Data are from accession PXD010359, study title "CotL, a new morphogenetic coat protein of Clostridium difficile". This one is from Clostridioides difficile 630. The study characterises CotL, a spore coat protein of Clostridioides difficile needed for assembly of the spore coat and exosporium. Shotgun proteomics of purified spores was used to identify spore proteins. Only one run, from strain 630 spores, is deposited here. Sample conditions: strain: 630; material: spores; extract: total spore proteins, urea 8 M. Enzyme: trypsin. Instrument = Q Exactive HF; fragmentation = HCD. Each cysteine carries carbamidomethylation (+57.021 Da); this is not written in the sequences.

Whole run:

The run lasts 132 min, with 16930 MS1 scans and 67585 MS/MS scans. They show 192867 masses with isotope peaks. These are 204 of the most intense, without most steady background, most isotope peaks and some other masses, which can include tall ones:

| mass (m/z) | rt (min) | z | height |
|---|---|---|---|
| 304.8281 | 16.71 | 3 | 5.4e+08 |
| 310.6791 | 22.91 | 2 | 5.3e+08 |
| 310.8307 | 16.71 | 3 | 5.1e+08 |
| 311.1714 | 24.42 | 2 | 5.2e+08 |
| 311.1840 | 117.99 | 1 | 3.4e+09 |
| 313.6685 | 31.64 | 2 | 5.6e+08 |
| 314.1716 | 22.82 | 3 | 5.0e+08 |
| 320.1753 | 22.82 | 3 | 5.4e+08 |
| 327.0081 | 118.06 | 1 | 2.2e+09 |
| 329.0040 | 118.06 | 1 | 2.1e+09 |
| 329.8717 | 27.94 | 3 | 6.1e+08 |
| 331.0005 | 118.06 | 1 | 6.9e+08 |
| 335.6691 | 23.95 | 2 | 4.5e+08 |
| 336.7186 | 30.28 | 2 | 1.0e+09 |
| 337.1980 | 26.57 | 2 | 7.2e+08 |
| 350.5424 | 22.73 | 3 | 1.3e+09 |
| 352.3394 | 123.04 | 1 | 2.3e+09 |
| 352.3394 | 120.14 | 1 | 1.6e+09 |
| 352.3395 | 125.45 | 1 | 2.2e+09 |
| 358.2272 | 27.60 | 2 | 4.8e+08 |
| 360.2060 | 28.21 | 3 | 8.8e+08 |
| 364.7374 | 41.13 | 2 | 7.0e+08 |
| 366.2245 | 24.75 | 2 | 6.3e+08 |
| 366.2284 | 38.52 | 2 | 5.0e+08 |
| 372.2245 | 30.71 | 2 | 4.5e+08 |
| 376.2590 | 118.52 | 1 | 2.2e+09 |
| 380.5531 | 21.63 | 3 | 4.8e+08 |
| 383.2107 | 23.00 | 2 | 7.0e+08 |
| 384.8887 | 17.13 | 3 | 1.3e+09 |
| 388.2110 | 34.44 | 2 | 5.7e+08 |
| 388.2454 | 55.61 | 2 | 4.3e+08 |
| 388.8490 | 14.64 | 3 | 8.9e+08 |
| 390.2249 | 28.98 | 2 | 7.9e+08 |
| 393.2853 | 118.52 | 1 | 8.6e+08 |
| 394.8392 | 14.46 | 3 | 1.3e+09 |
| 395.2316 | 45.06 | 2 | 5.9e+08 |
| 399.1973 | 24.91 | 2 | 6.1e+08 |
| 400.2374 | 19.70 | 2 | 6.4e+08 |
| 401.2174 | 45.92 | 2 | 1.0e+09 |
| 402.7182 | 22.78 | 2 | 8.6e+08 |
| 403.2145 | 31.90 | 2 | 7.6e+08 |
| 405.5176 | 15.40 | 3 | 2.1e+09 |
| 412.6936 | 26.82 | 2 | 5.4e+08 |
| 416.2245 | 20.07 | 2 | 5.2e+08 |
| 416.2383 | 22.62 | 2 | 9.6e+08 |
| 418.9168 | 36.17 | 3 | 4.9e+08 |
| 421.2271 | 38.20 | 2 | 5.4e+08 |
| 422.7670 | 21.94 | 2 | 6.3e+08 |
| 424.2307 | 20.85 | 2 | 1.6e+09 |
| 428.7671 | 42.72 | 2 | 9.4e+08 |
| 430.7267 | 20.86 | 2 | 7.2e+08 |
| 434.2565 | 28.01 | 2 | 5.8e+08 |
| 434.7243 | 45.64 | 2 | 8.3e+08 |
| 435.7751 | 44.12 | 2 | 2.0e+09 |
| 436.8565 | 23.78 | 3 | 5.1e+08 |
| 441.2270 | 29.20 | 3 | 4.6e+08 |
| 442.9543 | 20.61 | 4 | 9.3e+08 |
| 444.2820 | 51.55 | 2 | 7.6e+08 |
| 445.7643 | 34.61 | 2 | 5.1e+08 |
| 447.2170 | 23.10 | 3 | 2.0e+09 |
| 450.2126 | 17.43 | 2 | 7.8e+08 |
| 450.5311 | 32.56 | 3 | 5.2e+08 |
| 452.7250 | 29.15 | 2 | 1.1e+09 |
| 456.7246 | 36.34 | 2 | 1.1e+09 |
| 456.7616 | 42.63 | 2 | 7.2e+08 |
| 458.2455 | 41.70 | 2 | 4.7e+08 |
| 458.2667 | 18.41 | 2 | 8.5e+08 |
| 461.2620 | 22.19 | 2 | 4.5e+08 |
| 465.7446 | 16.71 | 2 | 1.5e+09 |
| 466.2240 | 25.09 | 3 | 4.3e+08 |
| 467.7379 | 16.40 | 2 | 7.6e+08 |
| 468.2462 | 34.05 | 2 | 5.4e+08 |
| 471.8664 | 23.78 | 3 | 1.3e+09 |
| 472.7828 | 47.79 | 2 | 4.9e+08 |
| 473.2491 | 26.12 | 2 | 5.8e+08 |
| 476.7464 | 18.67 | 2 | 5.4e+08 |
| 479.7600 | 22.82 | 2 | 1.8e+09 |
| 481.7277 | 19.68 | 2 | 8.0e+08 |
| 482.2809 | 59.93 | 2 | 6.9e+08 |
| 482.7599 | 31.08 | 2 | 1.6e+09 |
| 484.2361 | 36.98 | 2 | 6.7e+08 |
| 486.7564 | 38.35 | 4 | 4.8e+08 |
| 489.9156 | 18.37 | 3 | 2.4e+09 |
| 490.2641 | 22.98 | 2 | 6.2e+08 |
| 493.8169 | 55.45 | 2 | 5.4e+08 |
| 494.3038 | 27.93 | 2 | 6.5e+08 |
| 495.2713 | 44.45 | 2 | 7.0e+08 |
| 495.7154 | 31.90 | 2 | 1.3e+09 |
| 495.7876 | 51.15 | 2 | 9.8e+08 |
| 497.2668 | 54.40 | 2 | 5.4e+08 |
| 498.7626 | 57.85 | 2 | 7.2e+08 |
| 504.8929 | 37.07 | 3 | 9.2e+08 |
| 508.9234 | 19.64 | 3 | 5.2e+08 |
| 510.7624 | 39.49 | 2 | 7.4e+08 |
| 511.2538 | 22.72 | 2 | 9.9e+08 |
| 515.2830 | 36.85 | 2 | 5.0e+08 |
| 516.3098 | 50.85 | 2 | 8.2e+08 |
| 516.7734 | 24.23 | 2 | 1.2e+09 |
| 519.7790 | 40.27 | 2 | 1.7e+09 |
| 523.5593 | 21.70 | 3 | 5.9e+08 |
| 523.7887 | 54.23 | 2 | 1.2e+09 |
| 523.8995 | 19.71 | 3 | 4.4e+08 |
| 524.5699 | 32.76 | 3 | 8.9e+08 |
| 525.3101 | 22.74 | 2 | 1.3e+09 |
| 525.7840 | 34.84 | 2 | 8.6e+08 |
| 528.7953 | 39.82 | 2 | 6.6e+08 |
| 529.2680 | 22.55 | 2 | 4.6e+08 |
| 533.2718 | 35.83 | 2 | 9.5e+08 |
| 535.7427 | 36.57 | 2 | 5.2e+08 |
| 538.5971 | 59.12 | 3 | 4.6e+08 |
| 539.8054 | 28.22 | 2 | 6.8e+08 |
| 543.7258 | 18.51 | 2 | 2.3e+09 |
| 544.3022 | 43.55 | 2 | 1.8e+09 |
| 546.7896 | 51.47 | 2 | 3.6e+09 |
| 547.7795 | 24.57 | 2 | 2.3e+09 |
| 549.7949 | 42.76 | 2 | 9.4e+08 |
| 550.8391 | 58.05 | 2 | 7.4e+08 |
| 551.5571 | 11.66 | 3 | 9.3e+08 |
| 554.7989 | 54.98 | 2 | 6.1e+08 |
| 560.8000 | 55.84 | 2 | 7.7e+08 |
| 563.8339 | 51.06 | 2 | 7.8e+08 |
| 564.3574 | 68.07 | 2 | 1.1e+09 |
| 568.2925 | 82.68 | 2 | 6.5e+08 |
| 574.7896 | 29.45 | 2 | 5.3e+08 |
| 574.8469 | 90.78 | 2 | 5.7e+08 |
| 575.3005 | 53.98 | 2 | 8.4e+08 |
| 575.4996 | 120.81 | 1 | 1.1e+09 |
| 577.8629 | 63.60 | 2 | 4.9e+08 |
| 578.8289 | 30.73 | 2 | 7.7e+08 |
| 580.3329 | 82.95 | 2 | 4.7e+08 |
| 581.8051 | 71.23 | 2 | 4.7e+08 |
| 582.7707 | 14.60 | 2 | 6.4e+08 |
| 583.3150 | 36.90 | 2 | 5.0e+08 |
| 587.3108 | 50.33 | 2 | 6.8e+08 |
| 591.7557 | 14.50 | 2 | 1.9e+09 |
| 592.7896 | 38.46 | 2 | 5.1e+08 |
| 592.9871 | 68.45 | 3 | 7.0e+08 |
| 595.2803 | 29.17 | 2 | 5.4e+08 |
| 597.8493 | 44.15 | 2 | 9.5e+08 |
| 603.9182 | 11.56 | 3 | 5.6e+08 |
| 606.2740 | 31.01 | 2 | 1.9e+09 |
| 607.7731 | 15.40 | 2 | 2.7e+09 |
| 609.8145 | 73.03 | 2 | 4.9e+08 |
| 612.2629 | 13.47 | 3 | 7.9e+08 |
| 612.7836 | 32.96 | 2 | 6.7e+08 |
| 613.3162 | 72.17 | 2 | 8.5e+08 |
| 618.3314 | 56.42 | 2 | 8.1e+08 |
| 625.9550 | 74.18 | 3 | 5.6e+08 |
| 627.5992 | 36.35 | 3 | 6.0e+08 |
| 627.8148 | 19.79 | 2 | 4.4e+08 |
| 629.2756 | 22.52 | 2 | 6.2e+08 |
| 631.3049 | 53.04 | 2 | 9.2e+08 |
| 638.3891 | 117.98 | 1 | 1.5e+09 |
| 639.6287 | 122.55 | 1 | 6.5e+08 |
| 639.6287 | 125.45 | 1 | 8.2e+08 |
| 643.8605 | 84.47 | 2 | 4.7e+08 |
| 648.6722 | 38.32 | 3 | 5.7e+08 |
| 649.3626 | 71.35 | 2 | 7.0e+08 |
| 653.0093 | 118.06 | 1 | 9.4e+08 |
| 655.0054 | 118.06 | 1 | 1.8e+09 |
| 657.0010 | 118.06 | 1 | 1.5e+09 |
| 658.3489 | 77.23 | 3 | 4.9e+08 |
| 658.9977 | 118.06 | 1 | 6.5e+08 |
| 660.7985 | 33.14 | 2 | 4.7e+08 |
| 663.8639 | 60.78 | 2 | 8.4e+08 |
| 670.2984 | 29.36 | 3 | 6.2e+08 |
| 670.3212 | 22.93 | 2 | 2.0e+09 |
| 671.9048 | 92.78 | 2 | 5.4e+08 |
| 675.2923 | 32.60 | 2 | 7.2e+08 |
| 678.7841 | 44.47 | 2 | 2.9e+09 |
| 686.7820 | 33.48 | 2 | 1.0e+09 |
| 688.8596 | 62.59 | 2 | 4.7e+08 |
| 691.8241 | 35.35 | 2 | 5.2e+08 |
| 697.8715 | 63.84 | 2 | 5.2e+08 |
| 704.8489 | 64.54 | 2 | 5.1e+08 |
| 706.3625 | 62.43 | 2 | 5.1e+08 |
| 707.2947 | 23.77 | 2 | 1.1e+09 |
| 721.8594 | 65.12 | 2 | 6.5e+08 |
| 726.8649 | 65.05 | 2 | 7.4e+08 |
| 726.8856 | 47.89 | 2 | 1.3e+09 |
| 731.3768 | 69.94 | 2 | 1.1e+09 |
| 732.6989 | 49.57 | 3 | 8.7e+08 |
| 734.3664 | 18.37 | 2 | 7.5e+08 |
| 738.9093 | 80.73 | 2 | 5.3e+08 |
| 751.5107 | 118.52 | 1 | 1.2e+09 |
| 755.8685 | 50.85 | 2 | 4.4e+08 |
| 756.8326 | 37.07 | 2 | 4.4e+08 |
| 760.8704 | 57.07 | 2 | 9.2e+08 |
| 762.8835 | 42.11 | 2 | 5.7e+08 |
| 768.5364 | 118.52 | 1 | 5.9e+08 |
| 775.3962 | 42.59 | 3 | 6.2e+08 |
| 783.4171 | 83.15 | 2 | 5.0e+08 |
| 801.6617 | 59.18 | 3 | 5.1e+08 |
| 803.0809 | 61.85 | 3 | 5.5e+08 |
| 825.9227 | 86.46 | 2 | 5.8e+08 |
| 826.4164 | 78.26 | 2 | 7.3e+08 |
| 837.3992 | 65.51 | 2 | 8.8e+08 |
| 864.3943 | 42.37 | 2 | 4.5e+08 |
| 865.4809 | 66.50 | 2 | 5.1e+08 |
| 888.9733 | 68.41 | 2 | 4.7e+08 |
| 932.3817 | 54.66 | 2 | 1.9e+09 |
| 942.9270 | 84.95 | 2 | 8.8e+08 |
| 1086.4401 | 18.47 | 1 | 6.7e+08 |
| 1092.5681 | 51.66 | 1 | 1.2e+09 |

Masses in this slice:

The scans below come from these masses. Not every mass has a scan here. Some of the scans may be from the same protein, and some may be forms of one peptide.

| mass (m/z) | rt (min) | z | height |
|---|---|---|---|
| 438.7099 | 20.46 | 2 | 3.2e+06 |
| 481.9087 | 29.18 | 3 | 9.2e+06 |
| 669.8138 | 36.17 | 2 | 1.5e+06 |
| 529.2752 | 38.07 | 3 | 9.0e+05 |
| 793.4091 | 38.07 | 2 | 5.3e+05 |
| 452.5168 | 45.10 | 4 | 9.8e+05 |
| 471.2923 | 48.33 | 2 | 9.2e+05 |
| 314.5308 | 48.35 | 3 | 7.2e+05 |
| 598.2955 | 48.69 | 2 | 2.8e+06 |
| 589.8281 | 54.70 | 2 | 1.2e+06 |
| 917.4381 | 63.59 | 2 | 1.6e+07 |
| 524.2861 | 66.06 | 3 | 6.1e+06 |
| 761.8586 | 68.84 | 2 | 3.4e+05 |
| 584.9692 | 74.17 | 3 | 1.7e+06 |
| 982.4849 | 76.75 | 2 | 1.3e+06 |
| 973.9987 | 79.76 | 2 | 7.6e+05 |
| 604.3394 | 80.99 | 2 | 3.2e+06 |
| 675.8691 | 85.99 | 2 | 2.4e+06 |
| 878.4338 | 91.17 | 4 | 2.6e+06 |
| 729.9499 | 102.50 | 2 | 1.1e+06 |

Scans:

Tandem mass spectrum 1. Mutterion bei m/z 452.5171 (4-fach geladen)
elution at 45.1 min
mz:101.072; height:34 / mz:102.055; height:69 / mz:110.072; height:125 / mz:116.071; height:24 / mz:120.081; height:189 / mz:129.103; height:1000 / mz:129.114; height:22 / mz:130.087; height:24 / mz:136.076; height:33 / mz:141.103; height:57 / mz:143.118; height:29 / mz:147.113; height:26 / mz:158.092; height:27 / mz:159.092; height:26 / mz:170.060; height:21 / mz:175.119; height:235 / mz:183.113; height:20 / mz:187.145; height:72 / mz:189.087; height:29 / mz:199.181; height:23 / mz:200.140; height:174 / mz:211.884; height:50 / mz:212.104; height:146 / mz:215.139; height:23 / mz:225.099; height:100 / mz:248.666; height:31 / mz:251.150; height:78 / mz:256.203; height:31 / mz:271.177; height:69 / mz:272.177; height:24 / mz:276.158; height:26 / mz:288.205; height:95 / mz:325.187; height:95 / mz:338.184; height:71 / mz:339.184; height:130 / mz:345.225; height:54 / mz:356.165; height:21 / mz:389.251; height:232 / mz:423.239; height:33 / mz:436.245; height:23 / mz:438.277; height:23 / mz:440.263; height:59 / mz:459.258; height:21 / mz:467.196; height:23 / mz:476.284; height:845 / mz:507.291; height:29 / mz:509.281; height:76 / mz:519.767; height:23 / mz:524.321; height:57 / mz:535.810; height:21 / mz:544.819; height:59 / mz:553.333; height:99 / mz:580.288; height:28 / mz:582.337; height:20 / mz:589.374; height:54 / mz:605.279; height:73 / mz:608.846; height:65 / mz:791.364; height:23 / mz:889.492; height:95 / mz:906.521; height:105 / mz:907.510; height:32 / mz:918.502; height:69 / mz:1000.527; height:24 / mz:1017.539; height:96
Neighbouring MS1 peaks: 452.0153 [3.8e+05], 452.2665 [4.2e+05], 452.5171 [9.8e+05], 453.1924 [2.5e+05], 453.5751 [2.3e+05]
Call: AKPNIILHSNQLSTIR with an M+2 precursor [confident]
Protein: Transcriptional regulator, LysR family (CD630_23450, Q185L9)
What each peak is: y4 476.284, y1 175.119, y3 389.251, b2 200.140, immonium H 110.072, y2 288.205, internal PNI 325.187, internal LHS 338.184, y8 918.502, y2-17 271.177, b11(2+) 608.846, b10(2+) 544.819, b5 524.321, y5 589.374, immonium Q 101.072, b5-17 507.291, y1-17 158.092, y9-17(2+) 519.767, immonium R 129.114, b10-18(2+) 535.810, y4-17 459.258, b2-17 183.113

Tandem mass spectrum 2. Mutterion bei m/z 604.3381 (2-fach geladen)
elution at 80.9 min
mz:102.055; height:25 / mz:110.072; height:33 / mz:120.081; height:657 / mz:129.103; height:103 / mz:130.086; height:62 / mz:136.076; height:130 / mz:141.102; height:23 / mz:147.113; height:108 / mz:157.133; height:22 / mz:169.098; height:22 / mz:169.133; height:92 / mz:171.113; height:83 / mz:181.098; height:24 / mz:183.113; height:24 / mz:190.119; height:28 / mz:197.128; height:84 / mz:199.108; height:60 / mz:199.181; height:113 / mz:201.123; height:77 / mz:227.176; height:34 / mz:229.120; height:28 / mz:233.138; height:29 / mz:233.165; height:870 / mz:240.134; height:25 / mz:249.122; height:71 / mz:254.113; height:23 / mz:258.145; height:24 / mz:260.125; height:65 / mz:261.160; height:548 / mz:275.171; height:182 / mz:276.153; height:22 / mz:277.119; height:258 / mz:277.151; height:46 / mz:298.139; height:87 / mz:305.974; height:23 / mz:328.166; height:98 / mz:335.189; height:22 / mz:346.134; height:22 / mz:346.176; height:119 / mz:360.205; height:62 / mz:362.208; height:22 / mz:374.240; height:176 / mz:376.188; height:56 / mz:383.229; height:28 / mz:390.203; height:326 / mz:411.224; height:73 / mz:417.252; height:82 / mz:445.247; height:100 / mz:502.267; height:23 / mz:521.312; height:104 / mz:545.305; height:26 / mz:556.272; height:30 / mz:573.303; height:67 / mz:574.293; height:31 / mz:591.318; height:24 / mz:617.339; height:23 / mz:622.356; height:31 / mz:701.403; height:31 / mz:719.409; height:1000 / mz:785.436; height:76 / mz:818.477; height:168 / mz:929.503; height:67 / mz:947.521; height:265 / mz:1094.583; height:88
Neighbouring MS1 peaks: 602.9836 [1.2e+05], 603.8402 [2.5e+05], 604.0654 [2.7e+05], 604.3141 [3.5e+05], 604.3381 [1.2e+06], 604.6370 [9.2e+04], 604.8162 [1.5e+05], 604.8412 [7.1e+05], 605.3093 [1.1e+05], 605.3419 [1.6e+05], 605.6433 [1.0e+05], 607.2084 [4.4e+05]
Call: IFEVPTFVGAK [confident]
Protein: Transcriptional regulator, LysR family (CD630_23450, Q185L9)
What each peak is: y7 719.409, a2 233.165, immonium F 120.081, b2 261.160, b3 390.203, y9 947.521, internal FE 277.119, y3 275.171, y4 374.240, y8 818.477, internal PTF 346.176, y1 147.113, y5 521.312, y1-18 129.103, internal VPTF 445.247, internal PTF-18 328.166, internal VP-28 169.133, y10 1094.583, internal VP 197.128, internal PT-28 171.113, y2-17 201.123, internal TF 249.122, internal PTFVGA 573.303, y9-18 929.503, y1-17 130.086, y7(2+) 360.205, internal PT 199.108, internal FEV 376.188, y7-18 701.403, y6 622.356, internal EV 229.120, immonium E 102.055, y3-17 258.145, internal PT-18 181.098, internal PTFVG 502.267, a3 362.208

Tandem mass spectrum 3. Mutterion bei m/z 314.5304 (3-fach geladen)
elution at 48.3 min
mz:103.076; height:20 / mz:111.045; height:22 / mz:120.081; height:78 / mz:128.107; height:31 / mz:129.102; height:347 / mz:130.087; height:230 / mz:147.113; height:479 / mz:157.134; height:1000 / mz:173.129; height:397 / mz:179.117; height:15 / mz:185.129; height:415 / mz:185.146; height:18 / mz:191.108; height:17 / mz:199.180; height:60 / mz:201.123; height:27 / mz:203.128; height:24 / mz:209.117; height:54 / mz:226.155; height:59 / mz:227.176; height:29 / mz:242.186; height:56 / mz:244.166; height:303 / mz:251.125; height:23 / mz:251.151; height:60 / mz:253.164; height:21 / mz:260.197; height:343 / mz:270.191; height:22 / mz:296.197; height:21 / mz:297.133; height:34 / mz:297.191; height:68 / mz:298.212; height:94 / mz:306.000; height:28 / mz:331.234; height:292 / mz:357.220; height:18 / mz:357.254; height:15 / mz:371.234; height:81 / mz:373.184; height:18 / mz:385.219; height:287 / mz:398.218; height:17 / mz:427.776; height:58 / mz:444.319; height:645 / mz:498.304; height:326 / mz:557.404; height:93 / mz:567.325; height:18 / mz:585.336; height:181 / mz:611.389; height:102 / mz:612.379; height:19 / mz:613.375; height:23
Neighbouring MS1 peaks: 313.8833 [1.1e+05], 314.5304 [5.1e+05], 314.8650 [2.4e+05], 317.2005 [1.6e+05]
Call: SIRLDLPK [confident]
Protein: Holliday junction branch migration complex subunit RuvB (ruvB, Q183N8)
What each peak is: y1 147.113, a2 173.129, y1-18 129.102, internal IRLD 498.304, y2 244.166, internal RLD 385.219, y1-17 130.087, b5 585.336, y6(2+) 371.234, y2-18 226.155, y7(2+) 427.776, b2 201.123, b3 357.220, b5-18 567.325, y3 357.254, b3(2+) 179.117

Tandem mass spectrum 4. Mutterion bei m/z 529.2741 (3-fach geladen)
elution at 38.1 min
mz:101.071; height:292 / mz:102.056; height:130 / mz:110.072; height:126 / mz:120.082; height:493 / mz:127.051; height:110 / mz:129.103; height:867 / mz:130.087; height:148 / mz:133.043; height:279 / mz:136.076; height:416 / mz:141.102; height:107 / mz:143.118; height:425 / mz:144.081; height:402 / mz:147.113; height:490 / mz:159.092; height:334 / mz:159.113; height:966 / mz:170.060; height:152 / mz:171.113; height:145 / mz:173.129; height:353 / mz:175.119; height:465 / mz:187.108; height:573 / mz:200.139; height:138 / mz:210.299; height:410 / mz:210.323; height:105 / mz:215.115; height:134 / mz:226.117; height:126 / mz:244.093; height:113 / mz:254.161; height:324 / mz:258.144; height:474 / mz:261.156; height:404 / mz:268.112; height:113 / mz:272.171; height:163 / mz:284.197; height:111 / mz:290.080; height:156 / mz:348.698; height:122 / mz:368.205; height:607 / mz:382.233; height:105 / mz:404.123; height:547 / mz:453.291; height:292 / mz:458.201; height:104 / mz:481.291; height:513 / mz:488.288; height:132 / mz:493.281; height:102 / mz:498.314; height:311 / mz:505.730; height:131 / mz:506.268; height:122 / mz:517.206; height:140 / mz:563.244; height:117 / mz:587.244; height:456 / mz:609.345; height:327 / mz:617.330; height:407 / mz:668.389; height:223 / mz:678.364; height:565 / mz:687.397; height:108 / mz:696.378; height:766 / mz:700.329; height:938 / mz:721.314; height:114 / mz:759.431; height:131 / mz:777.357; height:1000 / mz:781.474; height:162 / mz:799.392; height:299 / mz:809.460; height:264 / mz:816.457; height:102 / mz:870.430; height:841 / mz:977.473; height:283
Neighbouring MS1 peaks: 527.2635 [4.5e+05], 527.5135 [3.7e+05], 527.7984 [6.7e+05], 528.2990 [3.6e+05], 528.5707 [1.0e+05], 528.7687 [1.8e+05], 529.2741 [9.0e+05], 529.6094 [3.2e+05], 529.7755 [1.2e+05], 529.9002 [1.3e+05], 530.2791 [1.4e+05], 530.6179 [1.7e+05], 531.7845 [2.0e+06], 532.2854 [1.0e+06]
Call: RPNIQSICENINK [confident]
Protein: Exported metalloendopeptidase (CD630_06950, Q189N8)
What each peak is: y6 777.357, y1-18 129.103, b6 696.378, b3 368.205, b6-18 678.364, internal CEN 404.123, b4 481.291, y1 147.113, y5 617.330, y2 261.156, b5 609.345, b2 254.161, immonium Q 101.071, a4 453.291, y8 977.473, immonium C(cam) 133.043, b7 809.460, a6 668.389, a7 781.474, y1-17 130.087, internal ICEN 517.206, y4 488.288, immonium E 102.056, b6(2+) 348.698

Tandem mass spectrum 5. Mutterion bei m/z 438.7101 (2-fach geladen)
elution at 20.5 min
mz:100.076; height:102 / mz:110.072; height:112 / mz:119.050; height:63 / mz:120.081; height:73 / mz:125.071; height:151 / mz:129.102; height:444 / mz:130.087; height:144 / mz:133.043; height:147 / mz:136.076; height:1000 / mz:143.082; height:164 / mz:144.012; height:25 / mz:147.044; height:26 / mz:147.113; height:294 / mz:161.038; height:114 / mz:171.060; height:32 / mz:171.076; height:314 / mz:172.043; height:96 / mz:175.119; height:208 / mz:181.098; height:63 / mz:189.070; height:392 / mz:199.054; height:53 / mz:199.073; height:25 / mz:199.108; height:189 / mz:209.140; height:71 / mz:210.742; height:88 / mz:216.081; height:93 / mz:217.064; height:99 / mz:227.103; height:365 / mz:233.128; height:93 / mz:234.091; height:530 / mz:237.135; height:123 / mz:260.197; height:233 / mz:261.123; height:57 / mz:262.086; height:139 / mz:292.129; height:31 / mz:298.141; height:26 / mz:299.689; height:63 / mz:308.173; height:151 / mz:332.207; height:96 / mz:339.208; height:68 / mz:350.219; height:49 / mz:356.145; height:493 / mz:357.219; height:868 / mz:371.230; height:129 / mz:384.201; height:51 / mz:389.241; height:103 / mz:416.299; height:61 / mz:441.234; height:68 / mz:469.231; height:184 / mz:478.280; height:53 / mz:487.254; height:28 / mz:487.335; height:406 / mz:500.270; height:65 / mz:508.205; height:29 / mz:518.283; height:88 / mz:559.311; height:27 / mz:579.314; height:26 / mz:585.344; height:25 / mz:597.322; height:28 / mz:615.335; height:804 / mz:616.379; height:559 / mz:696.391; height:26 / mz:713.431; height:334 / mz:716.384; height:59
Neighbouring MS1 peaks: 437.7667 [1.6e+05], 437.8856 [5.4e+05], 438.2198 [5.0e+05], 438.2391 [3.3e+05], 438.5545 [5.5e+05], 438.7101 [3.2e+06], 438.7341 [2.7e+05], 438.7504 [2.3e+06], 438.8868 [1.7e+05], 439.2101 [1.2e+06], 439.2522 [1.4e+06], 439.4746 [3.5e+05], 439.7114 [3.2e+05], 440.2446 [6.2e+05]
Call: no peptide assigned

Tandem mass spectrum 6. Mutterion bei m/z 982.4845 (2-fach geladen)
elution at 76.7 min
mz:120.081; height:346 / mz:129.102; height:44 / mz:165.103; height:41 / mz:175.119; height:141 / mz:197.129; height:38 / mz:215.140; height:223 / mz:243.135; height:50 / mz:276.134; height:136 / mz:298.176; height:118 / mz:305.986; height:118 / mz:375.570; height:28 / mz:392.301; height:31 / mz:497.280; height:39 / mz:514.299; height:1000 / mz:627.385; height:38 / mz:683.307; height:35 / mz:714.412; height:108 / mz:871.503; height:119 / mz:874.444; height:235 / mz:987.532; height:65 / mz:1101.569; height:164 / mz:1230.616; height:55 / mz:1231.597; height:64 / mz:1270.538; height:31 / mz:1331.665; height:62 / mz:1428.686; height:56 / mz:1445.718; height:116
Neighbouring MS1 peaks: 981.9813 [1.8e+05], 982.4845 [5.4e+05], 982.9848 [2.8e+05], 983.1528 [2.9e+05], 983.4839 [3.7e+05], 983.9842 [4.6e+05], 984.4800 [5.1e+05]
Call: EIFQNTENLCSIPLER with an M+1 precursor [confident]
Protein: Transcriptional regulator, LysR family (CD630_23450, Q185L9)
What each peak is: y4 514.299, immonium F 120.081, y7 874.444, a2 215.140, y9 1101.569, y1 175.119, internal FQ 276.134, internal SIP 298.176, y12 1445.718, y6 714.412, y8 987.532, y11 1331.665, y12-17 1428.686, y10 1230.616, b2 243.135, y5 627.385

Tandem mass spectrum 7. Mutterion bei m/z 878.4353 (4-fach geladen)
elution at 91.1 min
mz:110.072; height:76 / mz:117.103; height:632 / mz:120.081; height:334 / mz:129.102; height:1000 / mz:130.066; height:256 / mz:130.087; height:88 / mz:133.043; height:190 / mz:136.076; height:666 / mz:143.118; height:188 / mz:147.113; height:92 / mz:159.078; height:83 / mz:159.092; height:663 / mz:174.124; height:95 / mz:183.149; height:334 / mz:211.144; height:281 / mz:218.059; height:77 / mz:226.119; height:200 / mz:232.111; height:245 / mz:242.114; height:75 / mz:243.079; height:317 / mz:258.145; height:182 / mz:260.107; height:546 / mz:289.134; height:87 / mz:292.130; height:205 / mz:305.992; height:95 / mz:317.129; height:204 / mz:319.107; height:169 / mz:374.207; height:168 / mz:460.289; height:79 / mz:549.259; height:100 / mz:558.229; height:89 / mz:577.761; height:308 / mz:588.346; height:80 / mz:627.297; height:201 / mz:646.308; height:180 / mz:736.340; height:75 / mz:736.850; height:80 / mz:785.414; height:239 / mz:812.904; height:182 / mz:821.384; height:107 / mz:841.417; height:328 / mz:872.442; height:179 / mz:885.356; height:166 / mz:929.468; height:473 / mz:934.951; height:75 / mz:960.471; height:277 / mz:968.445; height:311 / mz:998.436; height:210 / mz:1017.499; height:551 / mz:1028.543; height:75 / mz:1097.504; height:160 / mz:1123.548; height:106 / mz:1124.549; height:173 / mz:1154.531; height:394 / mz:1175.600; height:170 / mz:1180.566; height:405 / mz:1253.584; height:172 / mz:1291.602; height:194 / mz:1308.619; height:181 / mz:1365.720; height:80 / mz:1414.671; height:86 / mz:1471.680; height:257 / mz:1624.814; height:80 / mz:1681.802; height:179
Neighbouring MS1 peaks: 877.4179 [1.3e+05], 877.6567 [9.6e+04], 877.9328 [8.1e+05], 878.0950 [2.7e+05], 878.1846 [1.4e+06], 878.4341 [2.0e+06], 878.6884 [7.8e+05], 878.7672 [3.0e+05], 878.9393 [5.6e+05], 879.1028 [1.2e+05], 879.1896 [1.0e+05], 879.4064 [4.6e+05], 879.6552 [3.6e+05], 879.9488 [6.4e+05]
Call: no peptide assigned

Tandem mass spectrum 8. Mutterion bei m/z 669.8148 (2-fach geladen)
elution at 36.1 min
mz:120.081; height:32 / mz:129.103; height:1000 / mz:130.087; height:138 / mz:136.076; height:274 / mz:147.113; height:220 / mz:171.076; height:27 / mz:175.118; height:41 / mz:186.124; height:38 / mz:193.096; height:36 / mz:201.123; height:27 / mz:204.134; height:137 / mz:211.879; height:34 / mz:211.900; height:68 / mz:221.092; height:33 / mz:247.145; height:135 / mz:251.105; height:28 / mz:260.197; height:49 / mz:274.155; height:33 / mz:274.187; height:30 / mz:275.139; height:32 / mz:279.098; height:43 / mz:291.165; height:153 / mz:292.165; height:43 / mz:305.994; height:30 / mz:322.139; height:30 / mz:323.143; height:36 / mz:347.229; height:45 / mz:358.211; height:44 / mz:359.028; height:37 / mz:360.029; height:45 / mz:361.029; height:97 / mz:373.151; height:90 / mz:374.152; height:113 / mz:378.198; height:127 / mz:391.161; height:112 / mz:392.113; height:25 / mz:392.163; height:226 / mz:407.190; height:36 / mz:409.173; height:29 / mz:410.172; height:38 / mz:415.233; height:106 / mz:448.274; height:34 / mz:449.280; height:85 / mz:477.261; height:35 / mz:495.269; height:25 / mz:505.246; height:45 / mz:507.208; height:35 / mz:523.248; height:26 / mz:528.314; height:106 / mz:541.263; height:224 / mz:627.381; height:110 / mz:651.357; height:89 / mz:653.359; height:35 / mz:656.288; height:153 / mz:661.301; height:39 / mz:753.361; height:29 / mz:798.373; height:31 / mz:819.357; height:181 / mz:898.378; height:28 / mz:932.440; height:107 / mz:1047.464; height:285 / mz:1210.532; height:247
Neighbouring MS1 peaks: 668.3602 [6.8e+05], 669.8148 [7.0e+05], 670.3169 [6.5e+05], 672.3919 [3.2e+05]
Call: KYDLYDYSSGK [confident]
Protein: Exported metalloendopeptidase (CD630_06950, Q189N8)
What each peak is: y1-18 129.103, y9 1047.464, immonium Y 136.076, y10 1210.532, y5 541.263, y1 147.113, y7 819.357, y3 291.165, y6 656.288, y1-17 130.087, y2 204.134, y4 378.198, y8 932.440, b2 292.165, internal YD 279.098, precursor-17(2+) 661.301, y7(2+) 410.172, y2-18 186.124, b3 407.190, internal DLYD 507.208, b2-18 274.155, b2-17 275.139, b6 798.373, internal YS 251.105, y5-18 523.248

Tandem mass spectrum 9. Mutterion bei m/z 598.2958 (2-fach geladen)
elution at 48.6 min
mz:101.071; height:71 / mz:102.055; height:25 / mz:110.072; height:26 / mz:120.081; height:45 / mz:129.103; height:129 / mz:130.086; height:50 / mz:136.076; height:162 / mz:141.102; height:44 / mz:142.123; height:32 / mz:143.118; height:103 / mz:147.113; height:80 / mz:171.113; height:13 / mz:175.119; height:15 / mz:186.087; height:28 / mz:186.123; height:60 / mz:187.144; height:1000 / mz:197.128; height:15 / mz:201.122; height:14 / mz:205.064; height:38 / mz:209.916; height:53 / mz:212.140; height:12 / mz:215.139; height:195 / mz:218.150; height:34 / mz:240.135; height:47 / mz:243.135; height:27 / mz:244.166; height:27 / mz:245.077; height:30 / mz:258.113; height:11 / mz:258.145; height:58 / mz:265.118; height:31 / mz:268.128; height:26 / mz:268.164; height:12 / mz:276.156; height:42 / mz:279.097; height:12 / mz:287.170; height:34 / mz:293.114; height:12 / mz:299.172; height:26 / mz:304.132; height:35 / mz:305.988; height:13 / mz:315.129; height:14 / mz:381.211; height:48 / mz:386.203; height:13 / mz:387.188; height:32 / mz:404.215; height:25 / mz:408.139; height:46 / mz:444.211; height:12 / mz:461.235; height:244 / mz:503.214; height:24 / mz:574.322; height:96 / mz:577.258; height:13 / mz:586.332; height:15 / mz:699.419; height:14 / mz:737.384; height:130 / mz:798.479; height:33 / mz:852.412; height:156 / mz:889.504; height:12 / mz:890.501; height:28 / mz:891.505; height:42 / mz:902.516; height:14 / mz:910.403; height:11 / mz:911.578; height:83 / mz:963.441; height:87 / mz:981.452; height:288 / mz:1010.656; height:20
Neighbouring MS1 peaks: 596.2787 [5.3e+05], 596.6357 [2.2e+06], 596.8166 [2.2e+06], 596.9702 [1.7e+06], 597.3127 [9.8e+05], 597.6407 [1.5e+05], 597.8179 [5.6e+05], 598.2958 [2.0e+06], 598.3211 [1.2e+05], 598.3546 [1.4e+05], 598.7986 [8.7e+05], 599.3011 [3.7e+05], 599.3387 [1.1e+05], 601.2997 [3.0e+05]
Call: TLEDYLGQEK [confident]
Protein: Holliday junction branch migration complex subunit RuvB (ruvB, Q183N8)
What each peak is: a2 187.144, y8 981.452, y4 461.235, b2 215.139, immonium Y 136.076, y7 852.412, y6 737.384, y1-18 129.103, internal LG-28 143.118, y5 574.322, y8-18 963.441, y1 147.113, immonium Q 101.071, y2-18 258.145, y1-17 130.086, internal EDY 408.139, y2 276.156, y3-17 387.188, internal ED 245.077, internal GQ 186.087, internal LE 243.135, internal LGQ 299.172, immonium E 102.055, y3 404.215, b2-18 197.128, internal GQE 315.129, internal LG 171.113, y3-18 386.203, internal DY 279.097, y4-17 444.211

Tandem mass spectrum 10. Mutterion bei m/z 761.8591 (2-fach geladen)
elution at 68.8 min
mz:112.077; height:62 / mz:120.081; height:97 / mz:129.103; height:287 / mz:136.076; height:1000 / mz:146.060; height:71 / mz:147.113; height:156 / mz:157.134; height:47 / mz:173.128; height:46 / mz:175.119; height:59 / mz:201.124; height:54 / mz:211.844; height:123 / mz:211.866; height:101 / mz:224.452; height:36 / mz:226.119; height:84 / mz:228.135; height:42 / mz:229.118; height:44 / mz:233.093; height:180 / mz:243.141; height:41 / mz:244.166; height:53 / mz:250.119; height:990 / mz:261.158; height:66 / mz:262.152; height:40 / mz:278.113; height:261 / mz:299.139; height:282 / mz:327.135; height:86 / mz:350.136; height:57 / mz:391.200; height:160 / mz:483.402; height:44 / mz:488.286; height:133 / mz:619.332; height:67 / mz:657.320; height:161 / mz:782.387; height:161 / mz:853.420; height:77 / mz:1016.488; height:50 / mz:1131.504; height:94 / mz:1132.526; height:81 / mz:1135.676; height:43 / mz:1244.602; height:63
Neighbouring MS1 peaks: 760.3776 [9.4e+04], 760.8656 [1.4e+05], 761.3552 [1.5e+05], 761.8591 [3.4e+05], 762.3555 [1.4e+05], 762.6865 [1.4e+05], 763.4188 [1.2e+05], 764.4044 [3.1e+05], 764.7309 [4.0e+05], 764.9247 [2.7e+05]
Call: NYIDYAYMNLNK with an M+1 precursor [confident]
Protein: Exported metalloendopeptidase (CD630_06950, Q189N8)
What each peak is: immonium Y 136.076, a2 250.119, y1-18 129.103, b2 278.113, y6 782.387, b3 391.200, y1 147.113, y4 488.286, y9 1131.504, y7 853.420, y5 619.332, y2 261.158, y10 1244.602, internal DYA 350.136, internal ID-28 201.124, y8 1016.488, internal ID 229.118, internal NL 228.135

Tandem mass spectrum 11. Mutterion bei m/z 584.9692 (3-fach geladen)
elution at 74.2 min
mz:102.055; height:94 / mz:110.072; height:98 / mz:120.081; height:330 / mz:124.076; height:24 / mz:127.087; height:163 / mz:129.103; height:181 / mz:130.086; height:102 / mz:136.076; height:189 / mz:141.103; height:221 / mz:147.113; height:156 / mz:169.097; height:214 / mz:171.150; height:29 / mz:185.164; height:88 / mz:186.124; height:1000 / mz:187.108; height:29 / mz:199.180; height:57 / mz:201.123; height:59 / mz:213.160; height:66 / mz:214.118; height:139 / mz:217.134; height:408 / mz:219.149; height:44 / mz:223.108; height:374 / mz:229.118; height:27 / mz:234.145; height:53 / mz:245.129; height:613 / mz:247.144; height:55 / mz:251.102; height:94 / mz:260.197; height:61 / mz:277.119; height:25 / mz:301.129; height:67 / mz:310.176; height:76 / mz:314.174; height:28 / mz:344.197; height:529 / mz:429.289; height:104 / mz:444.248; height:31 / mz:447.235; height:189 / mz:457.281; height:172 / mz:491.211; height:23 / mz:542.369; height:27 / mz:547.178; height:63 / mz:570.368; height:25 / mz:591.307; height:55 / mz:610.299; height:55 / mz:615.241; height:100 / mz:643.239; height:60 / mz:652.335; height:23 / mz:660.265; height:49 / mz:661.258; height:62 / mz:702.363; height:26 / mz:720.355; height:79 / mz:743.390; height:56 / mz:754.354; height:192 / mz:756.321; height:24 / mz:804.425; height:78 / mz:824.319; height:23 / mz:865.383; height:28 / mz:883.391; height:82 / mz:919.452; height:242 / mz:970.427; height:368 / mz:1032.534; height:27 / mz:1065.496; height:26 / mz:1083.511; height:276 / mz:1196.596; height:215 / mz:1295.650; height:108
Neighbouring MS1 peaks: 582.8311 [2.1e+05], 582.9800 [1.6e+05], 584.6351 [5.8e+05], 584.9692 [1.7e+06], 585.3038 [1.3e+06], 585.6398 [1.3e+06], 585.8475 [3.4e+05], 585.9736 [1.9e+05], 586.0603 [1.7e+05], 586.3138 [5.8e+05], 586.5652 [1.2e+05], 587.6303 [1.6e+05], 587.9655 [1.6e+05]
Call: NVPFVILSEGSYHYK [confident]
Protein: Transcriptional regulator, LysR family (CD630_23450, Q185L9)
What each peak is: a2 186.124, internal PF 245.129, internal VPF 344.197, internal PF-28 217.134, internal SY-28 223.108, y8 970.427, immonium F 120.081, y9 1083.511, y10 1196.596, y6 754.354, immonium Y 136.076, y3 447.235, y1-18 129.103, internal PFVI 457.281, y1 147.113, b2 214.118, y1-17 130.086, immonium H 110.072, internal SY 251.102, immonium E 102.055, internal VI-28 185.164, y7 883.391, y2 310.176, internal YH 301.129, internal VI 213.160, internal LS 201.123, y4 610.299, internal FV 247.144, internal FV-28 219.149, y7-18 865.383, y9-18 1065.496, internal PFVIL 570.368

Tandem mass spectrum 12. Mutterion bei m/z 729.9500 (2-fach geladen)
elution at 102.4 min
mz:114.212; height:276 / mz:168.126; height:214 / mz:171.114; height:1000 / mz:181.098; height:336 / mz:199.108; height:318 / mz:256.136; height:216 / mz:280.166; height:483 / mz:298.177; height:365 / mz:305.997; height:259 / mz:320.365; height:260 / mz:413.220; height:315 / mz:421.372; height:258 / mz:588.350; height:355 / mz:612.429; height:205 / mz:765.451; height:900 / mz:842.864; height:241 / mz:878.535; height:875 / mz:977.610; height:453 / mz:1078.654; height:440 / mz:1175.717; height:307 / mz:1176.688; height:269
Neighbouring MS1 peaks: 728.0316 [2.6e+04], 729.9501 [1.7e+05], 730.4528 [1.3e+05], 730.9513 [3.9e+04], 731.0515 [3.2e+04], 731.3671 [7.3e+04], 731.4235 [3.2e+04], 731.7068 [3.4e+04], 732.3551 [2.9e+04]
Call: IGIPTVLGTFLLSK [fairly confident]
Protein: Transcriptional regulator, LysR family (CD630_23450, Q185L9)
What each peak is: b2 171.114, y7 765.451, y8 878.535, internal PTV-18 280.166, y9 977.610, y10 1078.654, internal PTV 298.177, y11(2+) 588.350, internal PT-18 181.098, internal PT 199.108, y11 1175.717

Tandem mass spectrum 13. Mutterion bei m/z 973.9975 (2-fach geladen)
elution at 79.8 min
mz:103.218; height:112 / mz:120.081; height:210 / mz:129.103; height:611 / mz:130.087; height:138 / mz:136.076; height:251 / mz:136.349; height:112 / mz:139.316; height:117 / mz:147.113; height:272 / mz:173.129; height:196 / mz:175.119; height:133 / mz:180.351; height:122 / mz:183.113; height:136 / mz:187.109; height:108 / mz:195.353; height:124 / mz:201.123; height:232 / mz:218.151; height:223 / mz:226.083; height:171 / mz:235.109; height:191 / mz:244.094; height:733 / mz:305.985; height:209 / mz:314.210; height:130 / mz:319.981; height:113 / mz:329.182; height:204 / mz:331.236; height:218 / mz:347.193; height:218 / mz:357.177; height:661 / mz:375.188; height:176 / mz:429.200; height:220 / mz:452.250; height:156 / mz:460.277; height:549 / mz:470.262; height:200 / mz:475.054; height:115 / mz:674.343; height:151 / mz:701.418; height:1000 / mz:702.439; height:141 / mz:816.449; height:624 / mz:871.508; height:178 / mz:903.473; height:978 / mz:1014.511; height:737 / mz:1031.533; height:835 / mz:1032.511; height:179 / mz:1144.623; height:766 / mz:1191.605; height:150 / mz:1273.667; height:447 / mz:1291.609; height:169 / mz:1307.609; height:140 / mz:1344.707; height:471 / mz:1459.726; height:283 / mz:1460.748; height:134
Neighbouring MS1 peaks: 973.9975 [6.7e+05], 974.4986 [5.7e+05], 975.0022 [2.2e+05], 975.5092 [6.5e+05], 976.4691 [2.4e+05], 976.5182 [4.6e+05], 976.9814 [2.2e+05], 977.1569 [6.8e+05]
Call: SSSILDAEIQSN(+0.98)GALELAK [confident]
Protein: Holliday junction branch migration complex subunit RuvB (ruvB, Q183N8)
What each peak is: y7 701.418, y9 903.473, y10 1031.533, y11 1144.623, y10-17 1014.511, b3-18 244.094, b4-18 357.177, y8 816.449, y1-18 129.103, y4 460.277, y13 1344.707, y12 1273.667, y14 1459.726, y1 147.113, y2-17 201.123, y2 218.151, internal LDAE 429.200, y3 331.236, a4 347.193, internal IQS 329.182, b5-18 470.262, b4 375.188, y9(2+) 452.250, b7 674.343, y1-17 130.087, y3-17 314.210

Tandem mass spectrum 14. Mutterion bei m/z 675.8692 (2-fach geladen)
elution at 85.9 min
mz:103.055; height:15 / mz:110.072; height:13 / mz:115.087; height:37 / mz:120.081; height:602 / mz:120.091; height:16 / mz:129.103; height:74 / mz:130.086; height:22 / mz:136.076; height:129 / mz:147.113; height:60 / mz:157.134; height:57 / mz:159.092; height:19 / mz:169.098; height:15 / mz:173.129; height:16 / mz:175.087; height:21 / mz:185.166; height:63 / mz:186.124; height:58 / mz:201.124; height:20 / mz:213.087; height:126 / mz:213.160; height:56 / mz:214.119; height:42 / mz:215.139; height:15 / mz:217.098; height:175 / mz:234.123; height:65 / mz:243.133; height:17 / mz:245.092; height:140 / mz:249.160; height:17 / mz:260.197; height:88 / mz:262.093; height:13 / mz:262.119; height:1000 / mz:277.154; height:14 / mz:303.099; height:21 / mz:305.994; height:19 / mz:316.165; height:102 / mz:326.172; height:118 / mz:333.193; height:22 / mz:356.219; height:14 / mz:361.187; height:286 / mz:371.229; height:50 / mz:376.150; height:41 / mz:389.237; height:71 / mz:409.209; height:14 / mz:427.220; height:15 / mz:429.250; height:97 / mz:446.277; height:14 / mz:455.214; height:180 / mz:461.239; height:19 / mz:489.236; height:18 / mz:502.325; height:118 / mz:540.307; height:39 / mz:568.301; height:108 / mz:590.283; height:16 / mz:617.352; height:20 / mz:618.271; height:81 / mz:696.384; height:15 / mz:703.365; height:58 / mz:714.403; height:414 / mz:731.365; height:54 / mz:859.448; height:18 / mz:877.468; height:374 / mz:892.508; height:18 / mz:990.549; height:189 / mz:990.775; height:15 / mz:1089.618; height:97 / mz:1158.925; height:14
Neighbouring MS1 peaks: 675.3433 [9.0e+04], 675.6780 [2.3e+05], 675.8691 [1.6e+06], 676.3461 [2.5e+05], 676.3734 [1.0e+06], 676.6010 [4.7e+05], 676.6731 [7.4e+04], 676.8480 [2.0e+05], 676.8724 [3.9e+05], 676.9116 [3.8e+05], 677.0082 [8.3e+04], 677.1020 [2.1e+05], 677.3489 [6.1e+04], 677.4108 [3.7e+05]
Call: FNVIYPDIELK [confident]
Protein: Transcriptional regulator, LysR family (CD630_23450, Q185L9)
What each peak is: b2 262.119, immonium F 120.081, y6 714.403, y7 877.468, b3 361.187, y8 990.549, internal PDIE 455.214, b2-17 245.092, immonium Y 136.076, internal PD 213.087, y4 502.325, internal PDI 326.172, internal PDIEL 568.301, y9 1089.618, y2 260.197, y1-18 129.103, y3 389.237, a2 234.123, internal VI-28 185.166, y1 147.113, internal NV-28 186.124, internal VI 213.160, y3-18 371.229, internal NV 214.119, internal YPD 376.150, y1-17 130.086, a3 333.193, y5 617.352, internal IYPD 489.236, internal IE 243.133, internal IY-28 249.160, internal IE-28 215.139, internal IEL 356.219, internal IY 277.154

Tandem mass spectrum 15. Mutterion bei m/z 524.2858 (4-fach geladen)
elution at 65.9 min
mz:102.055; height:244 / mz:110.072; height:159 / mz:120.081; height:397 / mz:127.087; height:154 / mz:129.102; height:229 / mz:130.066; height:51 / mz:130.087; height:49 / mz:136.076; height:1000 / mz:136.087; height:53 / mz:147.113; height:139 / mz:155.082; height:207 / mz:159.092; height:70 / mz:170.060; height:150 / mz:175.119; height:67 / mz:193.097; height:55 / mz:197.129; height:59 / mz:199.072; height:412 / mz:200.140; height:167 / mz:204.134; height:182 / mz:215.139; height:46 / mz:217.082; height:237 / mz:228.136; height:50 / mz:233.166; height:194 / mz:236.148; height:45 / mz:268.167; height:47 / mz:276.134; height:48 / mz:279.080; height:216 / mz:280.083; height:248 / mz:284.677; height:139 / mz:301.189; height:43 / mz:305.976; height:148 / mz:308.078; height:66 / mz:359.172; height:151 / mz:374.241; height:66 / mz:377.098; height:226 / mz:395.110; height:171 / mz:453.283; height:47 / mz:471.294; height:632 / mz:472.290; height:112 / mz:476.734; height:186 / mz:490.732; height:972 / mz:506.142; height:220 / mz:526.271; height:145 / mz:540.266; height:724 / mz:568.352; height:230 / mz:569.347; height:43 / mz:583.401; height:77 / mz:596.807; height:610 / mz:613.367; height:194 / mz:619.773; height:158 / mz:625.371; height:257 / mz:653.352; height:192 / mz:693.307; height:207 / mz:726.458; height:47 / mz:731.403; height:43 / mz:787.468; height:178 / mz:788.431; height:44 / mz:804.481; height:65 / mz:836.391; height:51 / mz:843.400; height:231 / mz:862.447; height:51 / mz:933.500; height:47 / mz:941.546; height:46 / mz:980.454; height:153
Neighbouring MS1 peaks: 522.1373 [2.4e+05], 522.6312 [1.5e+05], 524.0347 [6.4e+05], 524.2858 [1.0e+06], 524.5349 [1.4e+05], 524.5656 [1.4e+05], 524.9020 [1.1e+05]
Call: SRNEQLDHVLLYGPPGLGK with an M+1 precursor [confident]
Protein: Holliday junction branch migration complex subunit RuvB (ruvB, Q183N8)
What each peak is: immonium Y 136.076, b8(2+) 490.732, b9(2+) 540.266, y5 471.294, b10(2+) 596.807, y7 625.371, immonium E 102.055, b7 843.400, y6 568.352, y1-18 129.102, internal GP 155.082, b11(2+) 653.352, y2 204.134, immonium H 110.072, internal GP-28 127.087, b8 980.454, y1 147.113, y6(2+) 284.677, y4 374.241, internal GLG 228.136, y1-17 130.087, internal PGL 268.167, y5(2+) 236.148, y8 788.431, y14-17(2+) 731.403

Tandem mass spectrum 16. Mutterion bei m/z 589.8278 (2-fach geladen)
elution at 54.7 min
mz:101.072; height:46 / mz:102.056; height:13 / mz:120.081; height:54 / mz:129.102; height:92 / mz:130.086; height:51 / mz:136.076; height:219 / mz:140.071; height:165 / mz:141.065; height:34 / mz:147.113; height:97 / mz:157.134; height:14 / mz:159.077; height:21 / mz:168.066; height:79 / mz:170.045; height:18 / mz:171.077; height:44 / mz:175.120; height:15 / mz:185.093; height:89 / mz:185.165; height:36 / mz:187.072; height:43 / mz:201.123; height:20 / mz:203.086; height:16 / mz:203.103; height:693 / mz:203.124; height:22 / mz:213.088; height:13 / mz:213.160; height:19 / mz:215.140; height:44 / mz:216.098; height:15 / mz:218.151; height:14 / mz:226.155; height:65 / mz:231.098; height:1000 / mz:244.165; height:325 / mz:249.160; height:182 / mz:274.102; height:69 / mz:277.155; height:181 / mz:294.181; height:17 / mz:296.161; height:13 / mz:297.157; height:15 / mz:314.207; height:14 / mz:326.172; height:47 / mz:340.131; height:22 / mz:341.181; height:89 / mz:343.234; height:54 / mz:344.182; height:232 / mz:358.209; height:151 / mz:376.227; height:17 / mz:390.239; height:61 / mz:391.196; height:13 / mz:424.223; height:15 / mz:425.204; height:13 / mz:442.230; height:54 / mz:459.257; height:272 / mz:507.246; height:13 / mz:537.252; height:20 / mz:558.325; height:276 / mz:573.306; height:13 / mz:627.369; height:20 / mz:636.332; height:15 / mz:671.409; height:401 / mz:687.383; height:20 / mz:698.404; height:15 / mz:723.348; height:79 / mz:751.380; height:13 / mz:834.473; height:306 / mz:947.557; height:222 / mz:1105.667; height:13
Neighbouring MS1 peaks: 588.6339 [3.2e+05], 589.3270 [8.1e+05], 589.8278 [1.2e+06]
Call: TELYLVTNPK with an M+1 precursor [confident]
Protein: Transcriptional regulator, LysR family (CD630_23450, Q185L9)
What each peak is: b2 231.098, a2 203.103, y6 671.409, y2 244.165, y7 834.473, y5 558.325, y4 459.257, b3 344.182, y8 947.557, immonium Y 136.076, internal LY-28 249.160, internal LY 277.155, y3 358.209, y1 147.113, y1-18 129.102, y3-17 341.181, y2-18 226.155, internal LYL 390.239, y4-17 442.230, y1-17 130.086, b3-18 326.172, internal LV-28 185.165, internal VT 201.123, internal LV 213.160, internal TN 216.098, internal LVT 314.207, b4 507.246, immonium E 102.056, b2-18 213.088

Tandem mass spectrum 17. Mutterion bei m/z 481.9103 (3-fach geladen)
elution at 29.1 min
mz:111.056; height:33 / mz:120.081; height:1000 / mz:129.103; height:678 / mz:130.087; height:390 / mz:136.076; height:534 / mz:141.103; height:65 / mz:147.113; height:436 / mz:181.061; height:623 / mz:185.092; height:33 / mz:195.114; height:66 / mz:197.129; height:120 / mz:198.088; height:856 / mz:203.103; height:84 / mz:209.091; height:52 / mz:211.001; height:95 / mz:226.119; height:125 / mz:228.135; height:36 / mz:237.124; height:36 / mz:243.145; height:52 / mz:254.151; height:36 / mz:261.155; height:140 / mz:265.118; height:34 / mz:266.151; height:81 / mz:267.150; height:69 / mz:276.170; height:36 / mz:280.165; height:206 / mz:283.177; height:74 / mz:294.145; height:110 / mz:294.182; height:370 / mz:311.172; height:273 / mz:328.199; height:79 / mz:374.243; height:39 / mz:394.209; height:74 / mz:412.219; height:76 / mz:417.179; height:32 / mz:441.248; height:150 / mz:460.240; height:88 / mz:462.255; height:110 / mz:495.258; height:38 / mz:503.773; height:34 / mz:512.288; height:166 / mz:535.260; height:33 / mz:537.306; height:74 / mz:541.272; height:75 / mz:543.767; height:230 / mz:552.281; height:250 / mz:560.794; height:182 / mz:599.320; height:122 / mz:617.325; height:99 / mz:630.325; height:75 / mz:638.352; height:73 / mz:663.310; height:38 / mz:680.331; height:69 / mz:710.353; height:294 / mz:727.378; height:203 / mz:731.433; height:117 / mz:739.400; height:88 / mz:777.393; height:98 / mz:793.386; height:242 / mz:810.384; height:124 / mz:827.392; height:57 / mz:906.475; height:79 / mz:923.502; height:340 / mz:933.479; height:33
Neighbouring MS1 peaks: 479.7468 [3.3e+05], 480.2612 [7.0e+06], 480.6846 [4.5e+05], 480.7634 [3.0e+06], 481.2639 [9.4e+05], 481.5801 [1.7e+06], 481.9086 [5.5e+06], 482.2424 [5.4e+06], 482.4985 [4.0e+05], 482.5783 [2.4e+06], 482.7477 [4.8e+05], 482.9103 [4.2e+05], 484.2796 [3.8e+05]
Call: NKSPGGYTTYINK with an M+1 precursor [leaning] / N(+0.98)KSPGGYTTYINK [doubtful]
Deamidation and a 13C precursor both add about 1 Da.
Protein: Exported metalloendopeptidase (CD630_06950, Q189N8)
What each peak is for the first candidate: y1-18 129.103, immonium Y 136.076, y1 147.113, y1-17 130.087, y5-17(2+) 311.172, y2 261.155, b2-17 226.119, y6 739.400, b6 541.272, y4 537.306, y5 638.352, b2 243.145, y3 374.243, b10(2+) 535.260

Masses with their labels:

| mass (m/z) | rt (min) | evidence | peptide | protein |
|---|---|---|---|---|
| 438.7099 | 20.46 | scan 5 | unlabelled | - |
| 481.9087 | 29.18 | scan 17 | NKSPGGYTTYINK with an M+1 precursor (uncertain) | Exported metalloendopeptidase (Q189N8) |
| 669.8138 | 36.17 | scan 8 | KYDLYDYSSGK | Exported metalloendopeptidase (Q189N8) |
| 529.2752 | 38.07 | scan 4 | RPNIQSICENINK | Exported metalloendopeptidase (Q189N8) |
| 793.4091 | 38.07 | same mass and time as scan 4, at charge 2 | RPNIQSICENINK | Exported metalloendopeptidase (Q189N8) |
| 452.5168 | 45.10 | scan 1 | AKPNIILHSNQLSTIR with an M+2 precursor | Transcriptional regulator, LysR family (Q185L9) |
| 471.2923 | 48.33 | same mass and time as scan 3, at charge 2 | SIRLDLPK | ruvB |
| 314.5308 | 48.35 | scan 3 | SIRLDLPK | ruvB |
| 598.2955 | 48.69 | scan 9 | TLEDYLGQEK | ruvB |
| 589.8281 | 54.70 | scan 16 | TELYLVTNPK with an M+1 precursor | Transcriptional regulator, LysR family (Q185L9) |
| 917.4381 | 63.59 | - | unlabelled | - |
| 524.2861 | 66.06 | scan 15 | SRNEQLDHVLLYGPPGLGK with an M+1 precursor | ruvB |
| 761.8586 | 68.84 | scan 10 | NYIDYAYMNLNK with an M+1 precursor | Exported metalloendopeptidase (Q189N8) |
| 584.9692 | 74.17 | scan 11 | NVPFVILSEGSYHYK | Transcriptional regulator, LysR family (Q185L9) |
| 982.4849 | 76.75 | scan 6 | EIFQNTENLCSIPLER with an M+1 precursor | Transcriptional regulator, LysR family (Q185L9) |
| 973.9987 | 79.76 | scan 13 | SSSILDAEIQSN(+0.98)GALELAK | ruvB |
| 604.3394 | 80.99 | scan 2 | IFEVPTFVGAK | Transcriptional regulator, LysR family (Q185L9) |
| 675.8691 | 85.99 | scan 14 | FNVIYPDIELK | Transcriptional regulator, LysR family (Q185L9) |
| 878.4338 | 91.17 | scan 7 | unlabelled | - |
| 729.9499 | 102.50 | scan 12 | IGIPTVLGTFLLSK | Transcriptional regulator, LysR family (Q185L9) |

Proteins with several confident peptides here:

- Scans 1, 2, 6, 11, 12, 14 and 16: 7 peptides of Transcriptional regulator, LysR family (CD630_23450, Q185L9). These scans cover residues 95-108, 113-134, 164-173, 189-203, 212-227 and 242-257 of its 290 residues.
- Scans 3, 9, 13 and 15: 4 peptides of Holliday junction branch migration complex subunit RuvB (ruvB, Q183N8). These scans cover residues 30-39, 53-71, 150-157 and 199-217 of its 339 residues.
- Scans 4, 8, 10 and 17: 4 peptides of Exported metalloendopeptidase (CD630_06950, Q189N8). These scans cover residues 50-62, 250-261 and 328-351 of its 580 residues.